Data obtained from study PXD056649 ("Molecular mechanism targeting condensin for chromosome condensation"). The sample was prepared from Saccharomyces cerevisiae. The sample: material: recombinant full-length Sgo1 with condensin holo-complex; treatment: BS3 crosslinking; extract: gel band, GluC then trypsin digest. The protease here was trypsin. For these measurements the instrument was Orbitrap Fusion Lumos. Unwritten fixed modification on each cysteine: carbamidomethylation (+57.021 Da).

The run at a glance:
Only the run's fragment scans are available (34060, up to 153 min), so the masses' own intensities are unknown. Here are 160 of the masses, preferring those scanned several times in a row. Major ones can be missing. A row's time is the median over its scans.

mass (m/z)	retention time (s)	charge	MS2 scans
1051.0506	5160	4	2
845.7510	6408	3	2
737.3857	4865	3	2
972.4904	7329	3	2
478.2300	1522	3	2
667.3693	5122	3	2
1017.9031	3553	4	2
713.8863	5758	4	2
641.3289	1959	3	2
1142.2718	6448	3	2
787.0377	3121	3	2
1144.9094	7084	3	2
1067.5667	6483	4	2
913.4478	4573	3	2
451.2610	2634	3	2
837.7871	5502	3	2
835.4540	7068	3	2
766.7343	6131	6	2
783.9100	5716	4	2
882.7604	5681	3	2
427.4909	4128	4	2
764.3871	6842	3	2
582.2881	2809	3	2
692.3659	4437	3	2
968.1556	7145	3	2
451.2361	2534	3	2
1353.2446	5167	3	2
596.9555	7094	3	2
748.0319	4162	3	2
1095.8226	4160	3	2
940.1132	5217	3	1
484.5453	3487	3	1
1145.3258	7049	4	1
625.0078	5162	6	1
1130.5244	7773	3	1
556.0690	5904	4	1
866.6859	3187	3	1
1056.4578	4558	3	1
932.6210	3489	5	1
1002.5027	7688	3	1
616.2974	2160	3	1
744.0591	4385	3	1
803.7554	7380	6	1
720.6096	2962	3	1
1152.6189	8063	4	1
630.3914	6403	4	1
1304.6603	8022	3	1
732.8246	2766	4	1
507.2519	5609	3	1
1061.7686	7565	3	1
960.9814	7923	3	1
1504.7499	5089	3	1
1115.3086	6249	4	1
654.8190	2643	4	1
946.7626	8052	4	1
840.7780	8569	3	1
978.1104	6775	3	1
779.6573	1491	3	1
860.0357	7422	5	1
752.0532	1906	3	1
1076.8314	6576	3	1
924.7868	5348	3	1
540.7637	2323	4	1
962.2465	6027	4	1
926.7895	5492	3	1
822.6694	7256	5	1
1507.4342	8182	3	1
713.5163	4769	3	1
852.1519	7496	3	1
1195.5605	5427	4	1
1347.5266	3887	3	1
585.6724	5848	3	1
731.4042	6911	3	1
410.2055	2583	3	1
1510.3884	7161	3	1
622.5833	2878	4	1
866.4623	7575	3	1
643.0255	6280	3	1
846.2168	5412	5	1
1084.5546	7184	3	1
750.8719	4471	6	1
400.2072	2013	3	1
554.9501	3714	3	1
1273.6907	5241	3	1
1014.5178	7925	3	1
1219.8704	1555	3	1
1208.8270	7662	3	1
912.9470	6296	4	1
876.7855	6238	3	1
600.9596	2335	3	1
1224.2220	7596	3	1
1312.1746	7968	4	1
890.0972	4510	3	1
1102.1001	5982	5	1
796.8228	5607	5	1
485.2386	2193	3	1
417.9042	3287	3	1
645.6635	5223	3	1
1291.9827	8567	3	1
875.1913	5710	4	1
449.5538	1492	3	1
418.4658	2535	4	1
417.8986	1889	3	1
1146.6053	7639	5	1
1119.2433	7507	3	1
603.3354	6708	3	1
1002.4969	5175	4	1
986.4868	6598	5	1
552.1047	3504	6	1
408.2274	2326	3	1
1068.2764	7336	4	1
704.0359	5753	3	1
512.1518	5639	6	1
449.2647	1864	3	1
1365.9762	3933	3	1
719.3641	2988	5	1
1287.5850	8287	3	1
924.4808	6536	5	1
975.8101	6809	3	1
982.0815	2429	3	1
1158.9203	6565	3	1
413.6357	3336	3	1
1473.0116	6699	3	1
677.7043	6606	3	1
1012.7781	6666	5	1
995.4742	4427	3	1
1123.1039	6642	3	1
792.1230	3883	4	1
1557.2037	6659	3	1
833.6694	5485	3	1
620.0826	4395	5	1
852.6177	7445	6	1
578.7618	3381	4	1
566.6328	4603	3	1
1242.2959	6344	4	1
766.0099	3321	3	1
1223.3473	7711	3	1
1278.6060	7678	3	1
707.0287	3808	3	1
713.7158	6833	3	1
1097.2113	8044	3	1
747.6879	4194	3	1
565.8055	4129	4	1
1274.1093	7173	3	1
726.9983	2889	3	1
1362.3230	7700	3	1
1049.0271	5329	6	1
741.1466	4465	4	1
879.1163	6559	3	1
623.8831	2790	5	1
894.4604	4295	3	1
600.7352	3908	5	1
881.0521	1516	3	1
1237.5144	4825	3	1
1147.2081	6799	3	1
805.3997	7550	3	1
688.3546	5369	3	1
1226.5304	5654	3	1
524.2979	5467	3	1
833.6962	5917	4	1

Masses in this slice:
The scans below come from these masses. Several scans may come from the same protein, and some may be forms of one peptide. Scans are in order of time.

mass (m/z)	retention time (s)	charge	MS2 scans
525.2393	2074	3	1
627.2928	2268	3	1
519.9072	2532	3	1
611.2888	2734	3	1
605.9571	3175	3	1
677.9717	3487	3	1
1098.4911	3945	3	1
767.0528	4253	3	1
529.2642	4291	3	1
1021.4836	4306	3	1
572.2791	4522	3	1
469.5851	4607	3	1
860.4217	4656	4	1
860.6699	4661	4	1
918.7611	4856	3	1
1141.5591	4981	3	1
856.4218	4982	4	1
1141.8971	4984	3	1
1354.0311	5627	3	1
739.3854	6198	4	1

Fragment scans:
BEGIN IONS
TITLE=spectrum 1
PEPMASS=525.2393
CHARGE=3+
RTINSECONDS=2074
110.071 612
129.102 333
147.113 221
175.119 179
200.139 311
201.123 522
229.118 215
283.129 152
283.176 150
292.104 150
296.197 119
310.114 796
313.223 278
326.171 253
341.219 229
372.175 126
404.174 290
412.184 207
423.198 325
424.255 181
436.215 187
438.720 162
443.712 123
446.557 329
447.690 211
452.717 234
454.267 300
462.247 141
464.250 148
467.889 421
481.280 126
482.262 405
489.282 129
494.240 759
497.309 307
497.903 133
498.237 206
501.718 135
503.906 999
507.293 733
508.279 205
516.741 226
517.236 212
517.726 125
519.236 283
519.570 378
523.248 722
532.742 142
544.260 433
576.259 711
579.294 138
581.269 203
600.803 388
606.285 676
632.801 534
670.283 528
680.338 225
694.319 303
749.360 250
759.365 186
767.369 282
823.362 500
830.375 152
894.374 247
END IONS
Peak annotations: 175.12 -> y1; 436.22 -> y4; 523.25 -> y5; 670.28 -> y6; 404.17 -> y7²⁺; 894.37 -> y8; 447.69 -> y8²⁺; 532.74 -> y10²⁺; 576.26 -> y11²⁺; 632.80 -> y12²⁺; 467.89 -> y13³⁺; 310.11 -> b3; 423.20 -> b4; 581.27 -> b6; 680.34 -> b7; 767.37 -> b8; 452.72 -> b9²⁺; 606.29 -> y6-CH4SO; 372.18 -> y7-CH4SO²⁺; 830.38 -> y8-CH4SO; 544.26 -> y11-CH4SO²⁺; 600.80 -> y12-CH4SO²⁺; 292.10 -> b3-H2O; 749.36 -> b8-H2O; 443.71 -> b9-H2O²⁺; 503.91 -> precursor-CH4SO³⁺; 519.24 -> precursor-H2O³⁺; 110.07 -> imm(H); 519.57 -> precursor-H2O³⁺+i
Sequences that fit:
1. DGHLSAVSHM[+15.9949]SSSSR, secure
Source protein: Uncharacterized protein YMR124W (YMR124W, P39523)

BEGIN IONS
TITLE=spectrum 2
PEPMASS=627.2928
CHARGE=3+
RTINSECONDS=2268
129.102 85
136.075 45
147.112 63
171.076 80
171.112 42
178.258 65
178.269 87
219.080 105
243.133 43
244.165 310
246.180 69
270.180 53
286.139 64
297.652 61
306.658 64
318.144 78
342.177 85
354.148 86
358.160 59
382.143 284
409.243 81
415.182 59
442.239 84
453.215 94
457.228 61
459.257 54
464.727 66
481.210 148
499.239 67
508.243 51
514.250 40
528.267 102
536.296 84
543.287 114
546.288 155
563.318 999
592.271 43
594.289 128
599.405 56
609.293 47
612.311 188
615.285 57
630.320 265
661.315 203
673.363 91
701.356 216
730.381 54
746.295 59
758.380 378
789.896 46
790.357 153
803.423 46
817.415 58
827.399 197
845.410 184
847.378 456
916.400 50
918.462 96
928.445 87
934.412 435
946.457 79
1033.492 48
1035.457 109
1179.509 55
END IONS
Peak annotations: 147.11 -> y1; 244.17 -> y2; 459.26 -> y4; 546.29 -> y5; 661.32 -> y6; 790.36 -> y7; 847.38 -> y8; 934.41 -> y9; 1035.46 -> y10; 1179.51 -> y12; 442.24 -> b4; 543.29 -> b5; 630.32 -> b6; 701.36 -> b7; 758.38 -> b8; 845.41 -> b9; 946.46 -> b10; 1033.49 -> b11; 129.10 -> y1-H2O; 916.40 -> y9-H2O; 612.31 -> b6-H2O; 306.66 -> b6-H2O²⁺; 342.18 -> b7-H2O²⁺; 827.40 -> b9-H2O; 928.45 -> b10-H2O; 464.73 -> b10-H2O²⁺; 508.24 -> b11-H2O²⁺; 673.36 -> a7; 730.38 -> a8; 817.42 -> a9; 918.46 -> a10; 286.14 -> internal GDI
Sequences that fit:
1. RGDITSAGSTSGEDSSQPK, secure
Source protein: Uncharacterized protein YMR124W (YMR124W, P39523)

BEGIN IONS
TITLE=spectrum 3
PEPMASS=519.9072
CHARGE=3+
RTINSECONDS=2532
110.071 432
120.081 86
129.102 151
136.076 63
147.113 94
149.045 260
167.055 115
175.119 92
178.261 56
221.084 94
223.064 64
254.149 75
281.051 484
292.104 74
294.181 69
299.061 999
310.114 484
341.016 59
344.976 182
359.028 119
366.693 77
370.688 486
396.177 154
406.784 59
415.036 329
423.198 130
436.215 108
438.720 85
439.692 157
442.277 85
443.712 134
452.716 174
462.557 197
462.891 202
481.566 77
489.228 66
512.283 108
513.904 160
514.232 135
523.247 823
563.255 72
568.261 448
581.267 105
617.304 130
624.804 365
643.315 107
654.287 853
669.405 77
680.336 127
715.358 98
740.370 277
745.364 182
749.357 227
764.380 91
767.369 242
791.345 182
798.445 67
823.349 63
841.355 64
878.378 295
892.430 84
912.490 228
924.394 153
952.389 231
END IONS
Against scan 1, the neutral mass is about 16.00 Da lighter. Shared peaks include that scan's b4, b6, b7, b8, b9²⁺, y1, y4 and y5. Shifted by that mass, divided by the ion's charge: that scan's y6 to 654.29, y7²⁺ to 396.18, y8 to 878.38, y8²⁺ to 439.69, y11²⁺ to 568.26.
Peak annotations: 175.12 -> y1; 436.22 -> y4; 523.25 -> y5; 654.29 -> y6; 791.35 -> y7; 396.18 -> y7²⁺; 878.38 -> y8; 439.69 -> y8²⁺; 489.23 -> y9²⁺; 568.26 -> y11²⁺; 624.80 -> y12²⁺; 462.56 -> y13³⁺; 481.57 -> y14³⁺; 310.11 -> b3; 423.20 -> b4; 581.27 -> b6; 680.34 -> b7; 767.37 -> b8; 452.72 -> b9²⁺; 292.10 -> b3-H2O; 563.26 -> b6-H2O; 749.36 -> b8-H2O; 443.71 -> b9-H2O²⁺; 513.90 -> precursor-H2O³⁺; 514.23 -> precursor-NH3³⁺; 110.07 -> imm(H); 462.89 -> y13³⁺+i
Sequences that fit:
1. DGHLSAVSHMSSSSR, secure
Source protein: Uncharacterized protein YMR124W (YMR124W, P39523)

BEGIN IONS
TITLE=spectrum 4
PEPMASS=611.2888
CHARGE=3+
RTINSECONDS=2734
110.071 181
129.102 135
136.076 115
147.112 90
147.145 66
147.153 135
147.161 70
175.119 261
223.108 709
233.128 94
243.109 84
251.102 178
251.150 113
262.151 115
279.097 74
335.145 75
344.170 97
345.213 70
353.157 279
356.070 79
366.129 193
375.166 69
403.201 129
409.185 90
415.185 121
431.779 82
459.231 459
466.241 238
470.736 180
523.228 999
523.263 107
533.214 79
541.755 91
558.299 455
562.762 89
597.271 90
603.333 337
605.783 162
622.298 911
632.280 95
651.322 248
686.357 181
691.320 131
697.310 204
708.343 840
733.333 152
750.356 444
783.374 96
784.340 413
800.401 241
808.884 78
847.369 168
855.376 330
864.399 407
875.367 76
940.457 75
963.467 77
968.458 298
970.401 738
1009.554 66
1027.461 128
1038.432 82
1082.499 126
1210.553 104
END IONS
Peak annotations: 175.12 -> y1; 262.15 -> y2; 409.19 -> y3; 523.23 -> y4; 622.30 -> y5; 750.36 -> y6; 864.40 -> y7; 1027.46 -> y8; 562.76 -> y9²⁺; 808.88 -> y14²⁺; 353.16 -> b3; 466.24 -> b4; 523.26 -> b5; 651.32 -> b6; 708.34 -> b7; 403.20 -> b8²⁺; 968.46 -> b9; 1082.50 -> b10; 541.76 -> b10²⁺; 1210.55 -> b11; 605.78 -> b11²⁺; 459.23 -> y4-CH4SO; 558.30 -> y5-CH4SO; 686.36 -> y6-CH4SO; 733.33 -> y6-NH3; 800.40 -> y7-CH4SO; 847.37 -> y7-NH3; 963.47 -> y8-CH4SO; 335.15 -> b3-H2O; 691.32 -> b7-NH3; 597.27 -> b11-NH3²⁺; 940.46 -> a9; 243.11 -> internal NQ; 251.15 -> internal HI; 375.17 -> internal PYN; 110.07 -> imm(H); 136.08 -> imm(Y)
Sequences that fit:
1. SQHIGQGPYNQVNM[+15.9949]SR, secure
Source protein: Suppressor protein MPT5 (MPT5, P39016)

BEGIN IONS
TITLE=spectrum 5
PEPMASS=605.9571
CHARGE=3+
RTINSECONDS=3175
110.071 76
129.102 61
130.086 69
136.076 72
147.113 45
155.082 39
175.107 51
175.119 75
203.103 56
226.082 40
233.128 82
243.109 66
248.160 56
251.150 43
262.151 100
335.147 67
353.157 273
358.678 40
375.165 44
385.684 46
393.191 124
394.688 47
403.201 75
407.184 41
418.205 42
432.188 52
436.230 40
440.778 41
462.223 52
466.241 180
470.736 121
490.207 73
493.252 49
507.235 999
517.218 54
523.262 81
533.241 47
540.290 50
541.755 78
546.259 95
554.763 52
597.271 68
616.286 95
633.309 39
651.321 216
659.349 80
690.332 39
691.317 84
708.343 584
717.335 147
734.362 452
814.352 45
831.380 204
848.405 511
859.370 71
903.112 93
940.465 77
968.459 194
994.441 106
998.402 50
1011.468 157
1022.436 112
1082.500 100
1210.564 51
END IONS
Compared with scan 4, this peptide measures about 16.00 Da lighter. Recurring here: scan 4's b7, b8²⁺, b9, b10, b10²⁺, b11, y1 and y2. Moved by the same mass: that scan's y3 to 393.19, y4 to 507.24, y6 to 734.36, y7 to 848.41, y8 to 1011.47.
Peak annotations: 175.12 -> y1; 262.15 -> y2; 393.19 -> y3; 507.24 -> y4; 734.36 -> y6; 848.41 -> y7; 1011.47 -> y8; 554.76 -> y9²⁺; 353.16 -> b3; 466.24 -> b4; 523.26 -> b5; 651.32 -> b6; 708.34 -> b7; 403.20 -> b8²⁺; 968.46 -> b9; 1082.50 -> b10; 541.76 -> b10²⁺; 1210.56 -> b11; 490.21 -> y4-NH3; 717.34 -> y6-NH3; 358.68 -> y6-H2O²⁺; 831.38 -> y7-NH3; 994.44 -> y8-NH3; 335.15 -> b3-H2O; 633.31 -> b6-H2O; 690.33 -> b7-H2O; 691.32 -> b7-NH3; 394.69 -> b8-NH3²⁺; 533.24 -> b10-NH3²⁺; 597.27 -> b11-NH3²⁺; 940.47 -> a9; 155.08 -> internal GP; 243.11 -> internal NQ; 251.15 -> internal HI; 375.17 -> internal PYN; 432.19 -> internal GPYN; 436.23 -> internal QHIG; 110.07 -> imm(H); 136.08 -> imm(Y)
Sequences that fit:
1. SQHIGQGPYNQVNMSR, secure
Source protein: Suppressor protein MPT5 (MPT5, P39016)

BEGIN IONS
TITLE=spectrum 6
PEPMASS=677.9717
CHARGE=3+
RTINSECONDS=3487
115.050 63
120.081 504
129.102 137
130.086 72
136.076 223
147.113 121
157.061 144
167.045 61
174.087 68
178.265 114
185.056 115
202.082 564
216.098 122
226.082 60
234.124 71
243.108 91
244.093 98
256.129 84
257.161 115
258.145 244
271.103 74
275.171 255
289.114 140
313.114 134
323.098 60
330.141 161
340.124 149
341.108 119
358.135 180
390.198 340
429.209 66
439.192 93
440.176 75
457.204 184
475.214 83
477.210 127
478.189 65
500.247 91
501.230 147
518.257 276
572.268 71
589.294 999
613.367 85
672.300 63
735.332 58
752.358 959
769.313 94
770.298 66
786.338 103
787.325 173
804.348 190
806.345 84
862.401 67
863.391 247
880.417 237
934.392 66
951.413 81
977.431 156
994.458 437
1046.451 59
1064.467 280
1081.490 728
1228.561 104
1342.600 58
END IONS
Peak annotations: 147.11 -> y1; 275.17 -> y2; 390.20 -> y3; 518.26 -> y4; 589.29 -> y5; 752.36 -> y6; 880.42 -> y7; 994.46 -> y8; 1081.49 -> y9; 1228.56 -> y10; 1342.60 -> y11; 202.08 -> b2; 289.11 -> b3; 475.21 -> b5; 804.35 -> b8; 951.41 -> b9; 129.10 -> y1-H2O; 130.09 -> y1-NH3; 257.16 -> y2-H2O; 258.15 -> y2-NH3; 500.25 -> y4-H2O; 501.23 -> y4-NH3; 572.27 -> y5-NH3; 735.33 -> y6-NH3; 862.40 -> y7-H2O; 863.39 -> y7-NH3; 977.43 -> y8-NH3; 1064.47 -> y9-NH3; 185.06 -> b2-NH3; 271.10 -> b3-H2O; 358.14 -> b4-H2O; 457.20 -> b5-H2O; 786.34 -> b8-H2O; 787.33 -> b8-NH3; 934.39 -> b9-NH3; 174.09 -> a2; 672.30 -> precursor-NH3³⁺; 216.10 -> internal TN; 243.11 -> internal NQ; 244.09 -> internal QD; 330.14 -> internal TNN; 429.21 -> internal VTNN; 477.21 -> internal TNNF; 478.19 -> internal YAQD; 120.08 -> imm(F); 136.08 -> imm(Y)
Sequences that fit:
1. SNSSVTNNFSNQYAQDQK, secure
Source protein: Suppressor protein MPT5 (MPT5, P39016)

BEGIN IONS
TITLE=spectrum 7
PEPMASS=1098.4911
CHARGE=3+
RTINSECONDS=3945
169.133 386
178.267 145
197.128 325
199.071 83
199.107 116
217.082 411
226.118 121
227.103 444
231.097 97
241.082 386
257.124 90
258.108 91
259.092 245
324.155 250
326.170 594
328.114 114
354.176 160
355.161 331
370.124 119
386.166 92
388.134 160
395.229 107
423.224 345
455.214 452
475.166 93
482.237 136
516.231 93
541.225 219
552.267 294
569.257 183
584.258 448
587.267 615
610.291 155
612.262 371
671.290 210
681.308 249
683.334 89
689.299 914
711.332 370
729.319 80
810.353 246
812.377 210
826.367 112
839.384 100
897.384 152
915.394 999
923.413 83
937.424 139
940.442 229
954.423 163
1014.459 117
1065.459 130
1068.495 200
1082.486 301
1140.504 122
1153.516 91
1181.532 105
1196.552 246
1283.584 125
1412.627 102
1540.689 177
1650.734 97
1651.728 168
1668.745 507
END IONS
Peak annotations: 689.30 -> y6; 915.39 -> y8; 1014.46 -> y9; 516.23 -> b4; 587.27 -> b5; 812.38 -> b7; 940.44 -> b8; 1068.50 -> b9; 1196.55 -> b10; 1283.58 -> b11; 1412.63 -> b12; 1540.69 -> b13; 1668.75 -> b14; 1140.50 -> b20²⁺; 217.08 -> y2-H2O; 475.17 -> y4-H2O; 671.29 -> y6-H2O; 897.38 -> y8-H2O; 569.26 -> b5-H2O; 923.41 -> b8-NH3; 1650.73 -> b14-H2O; 1651.73 -> b14-NH3; 826.37 -> b14-NH3²⁺; 1181.53 -> b21-NH3²⁺; 169.13 -> internal VP-CO; 197.13 -> internal VP; 199.11 -> internal PE-CO; 226.12 -> internal PQ; 227.10 -> internal PE; 231.10 -> internal EE-CO; 241.08 -> internal EE-H2O; 257.12 -> internal QQ; 258.11 -> internal EQ; 259.09 -> internal EE; 324.16 -> internal PEP; 326.17 -> internal VPE; 354.18 -> internal PQQ; 355.16 -> internal QPE; 370.12 -> internal EEE-H2O; 386.17 -> internal EQQ; 388.13 -> internal EEE; 423.22 -> internal VPEP; 455.21 -> internal EPVE; 482.24 -> internal PQQQ; 541.23 -> internal PEQGE; 552.27 -> internal PEPVE; 584.26 -> internal PVEEE; 610.29 -> internal PQQQQ; 612.26 -> internal PEQGEA; 681.31 -> internal PEPVEE
Sequences that fit:
1. KEEEAPQQQQSEQQPEQGEAVPEPVEEES, probable
Source protein: Coatomer subunit beta' (SEC27, P41811)

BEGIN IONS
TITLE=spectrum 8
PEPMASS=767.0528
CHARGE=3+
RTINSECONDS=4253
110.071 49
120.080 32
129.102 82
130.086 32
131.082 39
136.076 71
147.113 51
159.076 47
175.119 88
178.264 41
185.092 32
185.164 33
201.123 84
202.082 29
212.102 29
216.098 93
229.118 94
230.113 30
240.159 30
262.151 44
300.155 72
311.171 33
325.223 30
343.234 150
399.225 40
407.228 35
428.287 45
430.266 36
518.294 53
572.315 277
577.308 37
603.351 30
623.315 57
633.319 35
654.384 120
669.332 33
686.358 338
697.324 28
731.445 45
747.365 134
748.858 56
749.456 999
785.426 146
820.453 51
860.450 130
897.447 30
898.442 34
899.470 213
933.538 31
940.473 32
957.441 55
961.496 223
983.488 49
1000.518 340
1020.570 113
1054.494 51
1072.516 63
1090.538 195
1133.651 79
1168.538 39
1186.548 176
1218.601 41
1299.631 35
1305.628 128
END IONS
Peak annotations: 175.12 -> y1; 262.15 -> y2; 572.32 -> y5; 686.36 -> y6; 785.43 -> y7; 899.47 -> y8; 1000.52 -> y9; 159.08 -> b2; 230.11 -> b3; 577.31 -> b6; 898.44 -> b9; 1186.55 -> b12; 1299.63 -> b13; 669.33 -> y6-NH3; 983.49 -> y9-NH3; 212.10 -> b3-H2O; 1054.49 -> b11-H2O; 1168.54 -> b12-H2O; 748.86 -> b15-H2O²⁺; 131.08 -> a2; 311.17 -> internal VNP; 110.07 -> imm(H); 120.08 -> imm(F)
Sequences that fit:
1. SAAPIHSFSSSNITNVNPNVSR, secure
Source protein: Suppressor protein MPT5 (MPT5, P39016)

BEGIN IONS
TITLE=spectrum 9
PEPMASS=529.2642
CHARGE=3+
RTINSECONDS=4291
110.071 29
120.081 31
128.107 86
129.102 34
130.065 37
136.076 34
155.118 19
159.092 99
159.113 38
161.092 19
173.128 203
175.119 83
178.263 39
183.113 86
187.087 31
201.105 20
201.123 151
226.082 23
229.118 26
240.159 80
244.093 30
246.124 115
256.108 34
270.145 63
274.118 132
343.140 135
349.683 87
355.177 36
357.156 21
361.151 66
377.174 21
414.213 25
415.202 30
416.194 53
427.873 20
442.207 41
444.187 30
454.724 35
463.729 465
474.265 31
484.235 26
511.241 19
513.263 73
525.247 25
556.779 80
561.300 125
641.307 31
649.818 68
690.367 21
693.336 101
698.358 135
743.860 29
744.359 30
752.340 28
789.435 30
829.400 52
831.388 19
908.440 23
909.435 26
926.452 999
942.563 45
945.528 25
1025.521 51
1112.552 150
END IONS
Peak annotations: 175.12 -> y1; 474.27 -> y4; 561.30 -> y5; 698.36 -> y6; 349.68 -> y6²⁺; 829.40 -> y7; 415.20 -> y7²⁺; 926.45 -> y8; 463.73 -> y8²⁺; 1025.52 -> y9; 513.26 -> y9²⁺; 1112.55 -> y10; 556.78 -> y10²⁺; 649.82 -> y11²⁺; 693.34 -> y12²⁺; 743.86 -> y13²⁺; 201.12 -> b2; 908.44 -> y8-H2O; 454.72 -> y8-H2O²⁺; 641.31 -> y11-NH3²⁺; 183.11 -> b2-H2O; 270.15 -> b3-H2O; 173.13 -> a2; 229.12 -> internal ID; 246.12 -> internal SW-CO; 256.11 -> internal SW-H2O; 274.12 -> internal SW; 343.14 -> internal SWS-H2O; 361.15 -> internal SWS; 110.07 -> imm(H); 159.09 -> imm(W); 744.36 -> y13²⁺+i; 909.44 -> y8-H2O+i
Sequences that fit:
1. VTSWSVPMHSAIDR, secure
Source protein: Coatomer subunit beta' (SEC27, P41811)

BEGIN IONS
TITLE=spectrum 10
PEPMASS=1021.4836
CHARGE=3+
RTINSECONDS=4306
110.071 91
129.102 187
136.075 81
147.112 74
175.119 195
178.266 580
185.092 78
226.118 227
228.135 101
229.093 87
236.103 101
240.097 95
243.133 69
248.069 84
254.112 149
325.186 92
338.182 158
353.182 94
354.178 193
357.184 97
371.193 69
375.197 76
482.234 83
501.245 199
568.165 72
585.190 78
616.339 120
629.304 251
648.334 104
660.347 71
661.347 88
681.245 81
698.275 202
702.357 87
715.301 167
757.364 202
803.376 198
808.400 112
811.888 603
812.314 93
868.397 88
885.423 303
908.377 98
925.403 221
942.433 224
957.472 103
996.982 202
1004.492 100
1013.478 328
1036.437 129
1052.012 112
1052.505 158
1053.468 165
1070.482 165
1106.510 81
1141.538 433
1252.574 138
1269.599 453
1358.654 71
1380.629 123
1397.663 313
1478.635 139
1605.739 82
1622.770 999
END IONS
Peak annotations: 175.12 -> y1; 338.18 -> y2; 501.25 -> y3; 629.30 -> y4; 757.36 -> y5; 885.42 -> y6; 1013.48 -> y7; 1141.54 -> y8; 1269.60 -> y9; 1397.66 -> y10; 1622.77 -> y12; 811.89 -> y12²⁺; 996.98 -> y16²⁺; 715.30 -> b7; 942.43 -> b9; 1070.48 -> b10; 868.40 -> y6-NH3; 1252.57 -> y9-NH3; 1380.63 -> y10-NH3; 1605.74 -> y12-NH3; 803.38 -> y12-NH3²⁺; 1052.01 -> y17-H2O²⁺; 1052.51 -> y17-NH3²⁺; 585.19 -> b6-NH3; 698.28 -> b7-NH3; 812.31 -> b8-NH3; 925.40 -> b9-NH3; 1053.47 -> b10-NH3; 185.09 -> internal PS; 226.12 -> internal QP; 228.14 -> internal NI; 325.19 -> internal VPQ; 354.18 -> internal PQQ; 371.19 -> internal PSSV; 482.23 -> internal PQQQ; 136.08 -> imm(Y)
Sequences that fit:
1. NGNDSNINIQPSSVPQQQQQQQQYYR, secure
Source protein: Uncharacterized protein YMR124W (YMR124W, P39523)

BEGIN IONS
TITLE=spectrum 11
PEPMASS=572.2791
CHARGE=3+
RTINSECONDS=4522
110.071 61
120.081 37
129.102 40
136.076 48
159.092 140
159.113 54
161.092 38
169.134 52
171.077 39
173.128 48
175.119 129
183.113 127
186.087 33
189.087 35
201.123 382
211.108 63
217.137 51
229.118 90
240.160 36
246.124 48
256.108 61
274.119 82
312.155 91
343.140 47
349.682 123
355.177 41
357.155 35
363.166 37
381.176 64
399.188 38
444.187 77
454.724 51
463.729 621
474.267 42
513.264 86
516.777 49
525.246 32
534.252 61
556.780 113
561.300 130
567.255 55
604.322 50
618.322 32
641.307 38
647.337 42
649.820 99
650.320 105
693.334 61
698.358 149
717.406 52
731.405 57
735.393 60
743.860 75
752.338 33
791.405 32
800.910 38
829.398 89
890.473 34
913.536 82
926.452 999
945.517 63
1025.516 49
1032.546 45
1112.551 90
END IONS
Against scan 9, this peptide measures about 129.04 Da heavier. The peaks in common include scan 9's y8²⁺, y9, y9²⁺, y10, y10²⁺, y11²⁺, y12²⁺ and y13²⁺.
Peak annotations: 175.12 -> y1; 474.27 -> y4; 561.30 -> y5; 698.36 -> y6; 349.68 -> y6²⁺; 829.40 -> y7; 926.45 -> y8; 463.73 -> y8²⁺; 1025.52 -> y9; 513.26 -> y9²⁺; 1112.55 -> y10; 556.78 -> y10²⁺; 649.82 -> y11²⁺; 693.33 -> y12²⁺; 743.86 -> y13²⁺; 229.12 -> b2; 454.72 -> y8-H2O²⁺; 641.31 -> y11-NH3²⁺; 211.11 -> b2-H2O; 312.16 -> b3-H2O; 399.19 -> b4-H2O; 201.12 -> a2; 161.09 -> internal TS-CO; 171.08 -> internal TS-H2O; 189.09 -> internal TS; 246.12 -> internal SW-CO; 256.11 -> internal SW-H2O; 274.12 -> internal SW; 110.07 -> imm(H); 159.09 -> imm(W); 650.32 -> y11²⁺+i
Sequences that fit:
1. EVTSWSVPMHSAIDR, secure
Source protein: Coatomer subunit beta' (SEC27, P41811)

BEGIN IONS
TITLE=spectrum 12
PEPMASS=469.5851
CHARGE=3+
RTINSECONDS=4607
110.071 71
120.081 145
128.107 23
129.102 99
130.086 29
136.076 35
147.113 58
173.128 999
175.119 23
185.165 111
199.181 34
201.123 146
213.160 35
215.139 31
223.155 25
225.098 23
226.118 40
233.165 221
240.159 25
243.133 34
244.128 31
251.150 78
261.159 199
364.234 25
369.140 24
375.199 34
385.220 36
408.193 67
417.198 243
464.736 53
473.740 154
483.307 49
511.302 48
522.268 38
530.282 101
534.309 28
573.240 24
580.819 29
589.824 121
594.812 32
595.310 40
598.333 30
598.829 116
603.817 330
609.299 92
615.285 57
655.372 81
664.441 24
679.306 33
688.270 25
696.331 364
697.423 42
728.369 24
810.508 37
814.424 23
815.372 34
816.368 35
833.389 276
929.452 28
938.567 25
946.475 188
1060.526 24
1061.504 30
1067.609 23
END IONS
Peak annotations: 147.11 -> y1; 261.16 -> y2; 375.20 -> y3; 522.27 -> y4; 609.30 -> y5; 696.33 -> y6; 833.39 -> y7; 417.20 -> y7²⁺; 946.48 -> y8; 473.74 -> y8²⁺; 530.28 -> y9²⁺; 603.82 -> y10²⁺; 201.12 -> b2; 129.10 -> y1-H2O; 130.09 -> y1-NH3; 244.13 -> y2-NH3; 679.31 -> y6-NH3; 815.37 -> y7-H2O; 816.37 -> y7-NH3; 408.19 -> y7-H2O²⁺; 929.45 -> y8-NH3; 464.74 -> y8-H2O²⁺; 594.81 -> y10-H2O²⁺; 173.13 -> a2; 223.16 -> internal LH-CO; 225.10 -> internal HS; 251.15 -> internal LH; 364.23 -> internal LLH; 511.30 -> internal FLLH; 110.07 -> imm(H); 120.08 -> imm(F); 595.31 -> y10-H2O²⁺+i
Sequences that fit:
1. SLFLLHSSFNNK, secure
Source protein: Coatomer subunit beta' (SEC27, P41811)

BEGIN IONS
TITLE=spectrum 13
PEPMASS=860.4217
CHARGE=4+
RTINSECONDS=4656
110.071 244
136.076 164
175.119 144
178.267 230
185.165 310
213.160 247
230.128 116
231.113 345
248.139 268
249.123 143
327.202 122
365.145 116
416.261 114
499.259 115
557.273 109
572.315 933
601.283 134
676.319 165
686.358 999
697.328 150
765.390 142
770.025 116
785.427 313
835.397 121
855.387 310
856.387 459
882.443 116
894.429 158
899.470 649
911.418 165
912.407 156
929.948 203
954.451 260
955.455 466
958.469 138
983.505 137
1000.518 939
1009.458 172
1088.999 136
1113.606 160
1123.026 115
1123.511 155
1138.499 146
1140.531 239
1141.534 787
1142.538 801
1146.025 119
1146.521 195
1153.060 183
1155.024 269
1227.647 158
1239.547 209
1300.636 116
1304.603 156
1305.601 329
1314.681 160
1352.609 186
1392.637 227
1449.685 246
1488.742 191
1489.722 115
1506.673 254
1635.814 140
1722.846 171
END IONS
Compared with scan 8, this peptide measures about 1139.52 Da heavier. Recurring here: that scan's y1, y5, y6, y7, y8 and y9.
Peak annotations: 175.12 -> y1; 572.32 -> y5; 686.36 -> y6; 785.43 -> y7; 899.47 -> y8; 1000.52 -> y9; 1113.61 -> y10; 1227.65 -> y11; 1314.68 -> y12; 1488.74 -> y14; 1635.81 -> y15; 1722.85 -> y16; 1489.72 -> y28²⁺; 1140.53 -> b10; 882.44 -> y8-NH3; 557.27 -> b5-NH3; 911.42 -> b8-H2O; 912.41 -> b8-NH3; 1009.46 -> b9-NH3; 1352.61 -> b13-NH3; 676.32 -> b13-H2O²⁺; 1155.02 -> b22-NH3²⁺; 248.14 -> a2; 110.07 -> imm(H)
Sequences that fit:
1. QFANLM[+15.9949]AHPNSAAPIHSFSSSNITNVNPNVSR, probable
Source protein: Suppressor protein MPT5 (MPT5, P39016)

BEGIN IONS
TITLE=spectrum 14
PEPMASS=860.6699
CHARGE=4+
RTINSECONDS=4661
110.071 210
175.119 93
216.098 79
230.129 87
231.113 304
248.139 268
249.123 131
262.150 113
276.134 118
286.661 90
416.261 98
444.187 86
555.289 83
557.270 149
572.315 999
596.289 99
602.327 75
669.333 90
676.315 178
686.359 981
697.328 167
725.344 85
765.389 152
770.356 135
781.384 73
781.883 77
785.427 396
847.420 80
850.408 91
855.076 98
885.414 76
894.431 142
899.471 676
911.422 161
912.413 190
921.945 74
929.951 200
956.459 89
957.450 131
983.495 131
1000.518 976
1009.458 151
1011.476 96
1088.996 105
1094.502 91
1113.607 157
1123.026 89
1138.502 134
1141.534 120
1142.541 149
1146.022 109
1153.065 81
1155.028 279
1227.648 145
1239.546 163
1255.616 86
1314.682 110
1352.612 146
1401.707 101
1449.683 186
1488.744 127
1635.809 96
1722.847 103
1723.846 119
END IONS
Peak annotations: 175.12 -> y1; 262.15 -> y2; 572.32 -> y5; 286.66 -> y5²⁺; 686.36 -> y6; 785.43 -> y7; 899.47 -> y8; 1000.52 -> y9; 1113.61 -> y10; 1227.65 -> y11; 1314.68 -> y12; 1401.71 -> y13; 1488.74 -> y14; 1635.81 -> y15; 1722.85 -> y16; 1255.62 -> y24²⁺; 276.13 -> b2; 885.41 -> b25³⁺; 956.46 -> b27³⁺; 555.29 -> y5-NH3; 669.33 -> y6-NH3; 983.50 -> y9-NH3; 921.95 -> y17-NH3²⁺; 444.19 -> b4-NH3; 557.27 -> b5-NH3; 911.42 -> b8-H2O; 912.41 -> b8-NH3; 1009.46 -> b9-NH3; 1352.61 -> b13-NH3; 676.32 -> b13-H2O²⁺; 781.38 -> b15-H2O²⁺; 781.88 -> b15-NH3²⁺; 850.41 -> b16-NH3²⁺; 1155.03 -> b22-NH3²⁺; 248.14 -> a2; 216.10 -> internal TN; 110.07 -> imm(H); 1723.85 -> y16+i
Sequences that fit:
1. QFANLM[+15.9949]AHPNSAAPIHSFSSSNITNVNPNVSR via the M+1 peak, probable
Source protein: Suppressor protein MPT5 (MPT5, P39016)

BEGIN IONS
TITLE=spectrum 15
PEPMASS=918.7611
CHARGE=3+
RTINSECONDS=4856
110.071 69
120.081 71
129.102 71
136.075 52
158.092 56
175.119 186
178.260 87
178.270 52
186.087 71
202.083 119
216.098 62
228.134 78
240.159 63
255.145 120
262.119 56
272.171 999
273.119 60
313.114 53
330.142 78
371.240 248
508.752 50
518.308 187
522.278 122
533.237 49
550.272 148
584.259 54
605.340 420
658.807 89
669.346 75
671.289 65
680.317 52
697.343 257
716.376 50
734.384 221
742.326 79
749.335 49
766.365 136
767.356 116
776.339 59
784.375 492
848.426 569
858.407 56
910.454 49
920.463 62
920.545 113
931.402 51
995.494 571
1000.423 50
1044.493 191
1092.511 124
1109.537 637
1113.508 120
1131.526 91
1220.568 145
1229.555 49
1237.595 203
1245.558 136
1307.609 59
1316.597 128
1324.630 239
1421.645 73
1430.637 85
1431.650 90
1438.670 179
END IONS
Peak annotations: 175.12 -> y1; 272.17 -> y2; 371.24 -> y3; 518.31 -> y4; 605.34 -> y5; 734.38 -> y6; 848.43 -> y7; 995.49 -> y8; 1109.54 -> y9; 1237.60 -> y10; 1324.63 -> y11; 1438.67 -> y12; 228.13 -> b2; 550.27 -> b5; 697.34 -> b6; 784.38 -> b7; 1044.49 -> b9; 1131.53 -> b10; 1245.56 -> b11; 1316.60 -> b12; 658.81 -> b12²⁺; 1430.64 -> b13; 158.09 -> y1-NH3; 255.15 -> y2-NH3; 716.38 -> y6-H2O; 1092.51 -> y9-NH3; 1220.57 -> y10-NH3; 1307.61 -> y11-NH3; 1421.65 -> y12-NH3; 680.32 -> b6-NH3; 766.37 -> b7-H2O; 1113.51 -> b10-H2O; 522.28 -> a5; 669.35 -> a6; 186.09 -> internal NA; 202.08 -> internal SN; 216.10 -> internal SQ; 262.12 -> internal NF; 273.12 -> internal SNA; 330.14 -> internal NSQ; 533.24 -> internal PYSNA; 110.07 -> imm(H); 120.08 -> imm(F); 136.08 -> imm(Y); 1431.65 -> b13+i
Sequences that fit:
1. INANHFSPYSNANSQNFNESFVPR, secure
Source protein: Suppressor protein MPT5 (MPT5, P39016)

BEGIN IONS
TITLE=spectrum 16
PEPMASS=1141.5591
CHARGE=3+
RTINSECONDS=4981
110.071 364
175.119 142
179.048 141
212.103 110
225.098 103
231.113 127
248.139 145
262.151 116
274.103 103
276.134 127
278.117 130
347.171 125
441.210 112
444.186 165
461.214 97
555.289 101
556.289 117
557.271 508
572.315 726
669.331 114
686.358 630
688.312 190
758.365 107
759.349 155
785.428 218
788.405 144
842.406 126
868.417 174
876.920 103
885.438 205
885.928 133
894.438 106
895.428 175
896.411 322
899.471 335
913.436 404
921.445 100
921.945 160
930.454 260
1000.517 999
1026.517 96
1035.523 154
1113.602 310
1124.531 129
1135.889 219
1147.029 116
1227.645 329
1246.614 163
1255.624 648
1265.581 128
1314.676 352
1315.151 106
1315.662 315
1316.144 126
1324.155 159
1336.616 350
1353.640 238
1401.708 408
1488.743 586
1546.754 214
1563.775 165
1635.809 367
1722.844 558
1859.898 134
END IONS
Against scan 13, the neutral mass is about 16.00 Da lighter. The peaks in common include that scan's y8, y9, y10, y11, y12, y14, y15 and y16. Moved by the same mass: scan 13's b10 to 1124.53.
Peak annotations: 175.12 -> y1; 262.15 -> y2; 572.32 -> y5; 686.36 -> y6; 785.43 -> y7; 899.47 -> y8; 1000.52 -> y9; 1113.60 -> y10; 1227.65 -> y11; 1314.68 -> y12; 1401.71 -> y13; 1488.74 -> y14; 1635.81 -> y15; 1722.84 -> y16; 1859.90 -> y17; 930.45 -> y17²⁺; 1035.52 -> y19²⁺; 1255.62 -> y24²⁺; 1324.16 -> y25²⁺; 276.13 -> b2; 347.17 -> b3; 461.21 -> b4; 913.44 -> b8; 1124.53 -> b10; 1353.64 -> b13; 1563.78 -> b15; 894.44 -> b17²⁺; 555.29 -> y5-NH3; 669.33 -> y6-NH3; 921.45 -> y17-H2O²⁺; 921.95 -> y17-NH3²⁺; 1026.52 -> y19-H2O²⁺; 1246.61 -> y24-H2O²⁺; 1315.15 -> y25-H2O²⁺; 444.19 -> b4-NH3; 556.29 -> b5-H2O; 557.27 -> b5-NH3; 688.31 -> b6-NH3; 758.37 -> b7-H2O; 759.35 -> b7-NH3; 895.43 -> b8-H2O; 896.41 -> b8-NH3; 1265.58 -> b12-NH3; 1336.62 -> b13-NH3; 1546.75 -> b15-NH3; 842.41 -> b16-NH3²⁺; 885.44 -> b17-H2O²⁺; 885.93 -> b17-NH3²⁺; 1147.03 -> b22-NH3²⁺; 248.14 -> a2; 1135.89 -> precursor-NH3³⁺; 212.10 -> internal PN; 225.10 -> internal HS; 441.21 -> internal PNSAA; 110.07 -> imm(H); 1315.66 -> y25-H2O²⁺+i
Sequences that fit:
1. QFANLMAHPNSAAPIHSFSSSNITNVNPNVSR, secure
Source protein: Suppressor protein MPT5 (MPT5, P39016)

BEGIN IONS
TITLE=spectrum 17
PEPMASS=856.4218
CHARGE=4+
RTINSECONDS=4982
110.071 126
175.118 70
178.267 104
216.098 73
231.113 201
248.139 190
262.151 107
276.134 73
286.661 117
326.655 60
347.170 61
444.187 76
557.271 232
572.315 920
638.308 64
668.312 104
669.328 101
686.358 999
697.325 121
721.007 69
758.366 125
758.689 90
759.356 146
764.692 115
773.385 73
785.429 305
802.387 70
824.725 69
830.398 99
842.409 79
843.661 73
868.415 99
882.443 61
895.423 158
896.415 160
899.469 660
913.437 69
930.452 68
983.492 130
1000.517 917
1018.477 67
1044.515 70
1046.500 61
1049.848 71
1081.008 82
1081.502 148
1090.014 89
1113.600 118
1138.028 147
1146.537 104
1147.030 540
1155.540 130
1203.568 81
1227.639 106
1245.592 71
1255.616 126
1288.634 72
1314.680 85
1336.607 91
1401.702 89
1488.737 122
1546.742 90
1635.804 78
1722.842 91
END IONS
The same neutral mass as scan 16, in a different charge state and at about the same time. Recurring here: that scan's y11, y12, y13, y14, y15, y16, y17²⁺ and y24²⁺.
Peak annotations: 175.12 -> y1; 262.15 -> y2; 572.32 -> y5; 286.66 -> y5²⁺; 686.36 -> y6; 785.43 -> y7; 899.47 -> y8; 1000.52 -> y9; 1113.60 -> y10; 1227.64 -> y11; 1314.68 -> y12; 1401.70 -> y13; 1488.74 -> y14; 1635.80 -> y15; 1722.84 -> y16; 930.45 -> y17²⁺; 1255.62 -> y24²⁺; 1049.85 -> y30³⁺; 276.13 -> b2; 347.17 -> b3; 913.44 -> b8; 1155.54 -> b22²⁺; 669.33 -> y6-NH3; 882.44 -> y8-NH3; 444.19 -> b4-NH3; 557.27 -> b5-NH3; 758.37 -> b7-H2O; 759.36 -> b7-NH3; 895.42 -> b8-H2O; 896.42 -> b8-NH3; 1336.61 -> b13-NH3; 668.31 -> b13-H2O²⁺; 1546.74 -> b15-NH3; 773.39 -> b15-H2O²⁺; 842.41 -> b16-NH3²⁺; 1046.50 -> b20-NH3²⁺; 1090.01 -> b21-NH3²⁺; 1146.54 -> b22-H2O²⁺; 1147.03 -> b22-NH3²⁺; 1203.57 -> b23-NH3²⁺; 248.14 -> a2; 216.10 -> internal TN; 110.07 -> imm(H)
Sequences that fit:
1. QFANLMAHPNSAAPIHSFSSSNITNVNPNVSR, secure
Source protein: Suppressor protein MPT5 (MPT5, P39016)

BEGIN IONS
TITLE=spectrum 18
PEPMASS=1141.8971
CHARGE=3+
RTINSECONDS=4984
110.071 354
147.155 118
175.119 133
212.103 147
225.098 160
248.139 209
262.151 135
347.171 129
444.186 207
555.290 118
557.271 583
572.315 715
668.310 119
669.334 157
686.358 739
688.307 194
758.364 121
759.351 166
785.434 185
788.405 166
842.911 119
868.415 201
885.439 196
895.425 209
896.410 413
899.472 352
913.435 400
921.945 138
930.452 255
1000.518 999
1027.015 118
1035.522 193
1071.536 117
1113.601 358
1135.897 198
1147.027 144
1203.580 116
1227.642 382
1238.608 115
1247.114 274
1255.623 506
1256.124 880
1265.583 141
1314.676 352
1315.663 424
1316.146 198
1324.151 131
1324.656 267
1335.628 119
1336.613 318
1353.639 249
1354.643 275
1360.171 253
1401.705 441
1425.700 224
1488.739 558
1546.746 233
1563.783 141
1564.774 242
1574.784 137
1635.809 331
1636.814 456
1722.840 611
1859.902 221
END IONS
Peak annotations: 175.12 -> y1; 262.15 -> y2; 572.32 -> y5; 686.36 -> y6; 899.47 -> y8; 1000.52 -> y9; 1113.60 -> y10; 1227.64 -> y11; 1314.68 -> y12; 1401.71 -> y13; 1488.74 -> y14; 1635.81 -> y15; 1722.84 -> y16; 1859.90 -> y17; 930.45 -> y17²⁺; 1035.52 -> y19²⁺; 1255.62 -> y24²⁺; 1324.15 -> y25²⁺; 347.17 -> b3; 913.44 -> b8; 1353.64 -> b13; 1563.78 -> b15; 555.29 -> y5-NH3; 669.33 -> y6-NH3; 921.95 -> y17-NH3²⁺; 1027.02 -> y19-NH3²⁺; 1247.11 -> y24-NH3²⁺; 444.19 -> b4-NH3; 557.27 -> b5-NH3; 688.31 -> b6-NH3; 758.36 -> b7-H2O; 759.35 -> b7-NH3; 895.43 -> b8-H2O; 896.41 -> b8-NH3; 1265.58 -> b12-NH3; 1335.63 -> b13-H2O; 1336.61 -> b13-NH3; 668.31 -> b13-H2O²⁺; 1546.75 -> b15-NH3; 885.44 -> b17-H2O²⁺; 1147.03 -> b22-NH3²⁺; 248.14 -> a2; 212.10 -> internal PN; 225.10 -> internal HS; 110.07 -> imm(H); 1256.12 -> y24²⁺+i; 1324.66 -> y25²⁺+i; 1354.64 -> b13+i; 1564.77 -> b15+i; 1636.81 -> y15+i
Sequences that fit:
1. QFANLMAHPNSAAPIHSFSSSNITNVNPNVSR via the M+1 peak, secure
Source protein: Suppressor protein MPT5 (MPT5, P39016)

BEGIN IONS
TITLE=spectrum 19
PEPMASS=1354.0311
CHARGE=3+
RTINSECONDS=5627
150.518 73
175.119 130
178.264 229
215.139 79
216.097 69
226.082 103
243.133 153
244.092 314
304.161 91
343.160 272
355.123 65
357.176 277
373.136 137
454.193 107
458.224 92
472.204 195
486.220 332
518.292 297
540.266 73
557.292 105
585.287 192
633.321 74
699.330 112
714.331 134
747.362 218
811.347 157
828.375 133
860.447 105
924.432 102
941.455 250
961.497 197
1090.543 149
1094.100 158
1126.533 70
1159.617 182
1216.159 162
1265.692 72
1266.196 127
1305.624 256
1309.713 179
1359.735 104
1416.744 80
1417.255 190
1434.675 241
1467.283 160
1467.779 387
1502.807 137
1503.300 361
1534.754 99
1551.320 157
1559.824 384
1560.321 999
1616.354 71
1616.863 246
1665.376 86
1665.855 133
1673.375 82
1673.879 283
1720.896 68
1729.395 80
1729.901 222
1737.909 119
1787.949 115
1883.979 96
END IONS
Peak annotations: none
Sequences that fit: no reliable match

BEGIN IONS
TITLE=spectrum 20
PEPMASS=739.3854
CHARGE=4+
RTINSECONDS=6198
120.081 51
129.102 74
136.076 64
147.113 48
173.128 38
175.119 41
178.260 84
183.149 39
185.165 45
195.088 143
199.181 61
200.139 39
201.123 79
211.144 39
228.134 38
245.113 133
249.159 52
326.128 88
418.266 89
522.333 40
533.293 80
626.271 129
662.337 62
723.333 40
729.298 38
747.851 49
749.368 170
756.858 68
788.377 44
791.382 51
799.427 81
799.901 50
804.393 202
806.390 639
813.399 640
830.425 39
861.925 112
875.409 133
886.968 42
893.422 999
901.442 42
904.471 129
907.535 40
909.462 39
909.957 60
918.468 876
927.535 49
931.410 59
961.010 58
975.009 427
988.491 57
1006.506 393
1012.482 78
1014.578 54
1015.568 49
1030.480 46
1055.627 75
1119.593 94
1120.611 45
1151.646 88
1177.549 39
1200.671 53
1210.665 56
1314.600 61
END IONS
Peak annotations: 147.11 -> y1; 418.27 -> y4; 533.29 -> y5; 662.34 -> y6; 749.37 -> y7; 806.39 -> y8; 893.42 -> y9; 1006.51 -> y10; 1119.59 -> y11; 195.09 -> b2; 326.13 -> b3; 626.27 -> b6; 931.41 -> b9; 1030.48 -> b10; 1177.55 -> b11; 1314.60 -> b12; 756.86 -> b14²⁺; 813.40 -> b15²⁺; 861.93 -> b16²⁺; 918.47 -> b17²⁺; 975.01 -> b18²⁺; 129.10 -> y1-H2O; 201.12 -> y4-NH3²⁺; 788.38 -> y8-H2O; 875.41 -> y9-H2O; 988.49 -> y10-H2O; 747.85 -> b14-H2O²⁺; 804.39 -> b15-H2O²⁺; 909.46 -> b17-H2O²⁺; 909.96 -> b17-NH3²⁺; 183.15 -> internal LP-CO; 211.14 -> internal LP; 522.33 -> internal PTLPI; 120.08 -> imm(F)
Sequences that fit:
1. GHMSNVSFAVFHPTLPIIISGSEDGTLK, secure
Source protein: Coatomer subunit beta' (SEC27, P41811)

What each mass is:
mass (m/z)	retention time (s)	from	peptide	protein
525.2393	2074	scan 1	DGHLSAVSHM[+15.9949]SSSSR	YMR124W
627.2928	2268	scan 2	RGDITSAGSTSGEDSSQPK	YMR124W
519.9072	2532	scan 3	DGHLSAVSHMSSSSR	YMR124W
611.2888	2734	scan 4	SQHIGQGPYNQVNM[+15.9949]SR	MPT5
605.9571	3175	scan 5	SQHIGQGPYNQVNMSR	MPT5
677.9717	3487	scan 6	SNSSVTNNFSNQYAQDQK	MPT5
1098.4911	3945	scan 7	KEEEAPQQQQSEQQPEQGEAVPEPVEEES	SEC27
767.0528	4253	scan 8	SAAPIHSFSSSNITNVNPNVSR	MPT5
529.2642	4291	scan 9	VTSWSVPMHSAIDR	SEC27
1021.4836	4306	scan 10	NGNDSNINIQPSSVPQQQQQQQQYYR	YMR124W
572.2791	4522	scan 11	EVTSWSVPMHSAIDR	SEC27
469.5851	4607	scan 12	SLFLLHSSFNNK	SEC27
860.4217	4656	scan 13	QFANLM[+15.9949]AHPNSAAPIHSFSSSNITNVNPNVSR	MPT5
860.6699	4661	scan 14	QFANLM[+15.9949]AHPNSAAPIHSFSSSNITNVNPNVSR via the M+1 peak	MPT5
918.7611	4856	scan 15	INANHFSPYSNANSQNFNESFVPR	MPT5
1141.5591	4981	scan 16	QFANLMAHPNSAAPIHSFSSSNITNVNPNVSR	MPT5
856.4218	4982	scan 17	QFANLMAHPNSAAPIHSFSSSNITNVNPNVSR	MPT5
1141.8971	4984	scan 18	QFANLMAHPNSAAPIHSFSSSNITNVNPNVSR via the M+1 peak	MPT5
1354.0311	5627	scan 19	unassigned	-
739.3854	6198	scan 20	GHMSNVSFAVFHPTLPIIISGSEDGTLK	SEC27

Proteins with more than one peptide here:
- Scans 1, 2, 3 and 10: 3 peptides of Uncharacterized protein YMR124W (YMR124W, P39523). These scans cover residues 44-69, 705-719 and 787-805 of its 943 residues.
- Scans 4, 5, 6, 8, 13, 14, 15, 16, 17 and 18: 5 peptides of Suppressor protein MPT5 (MPT5, P39016). These scans cover residues 672-689, 733-764, 779-802 and 820-835 of its 859 residues.
- Scans 7, 9, 11, 12 and 20: 5 peptides of Coatomer subunit beta' (SEC27, P41811). These scans cover residues 226-253, 424-438, 712-723 and 861-889 of its 889 residues.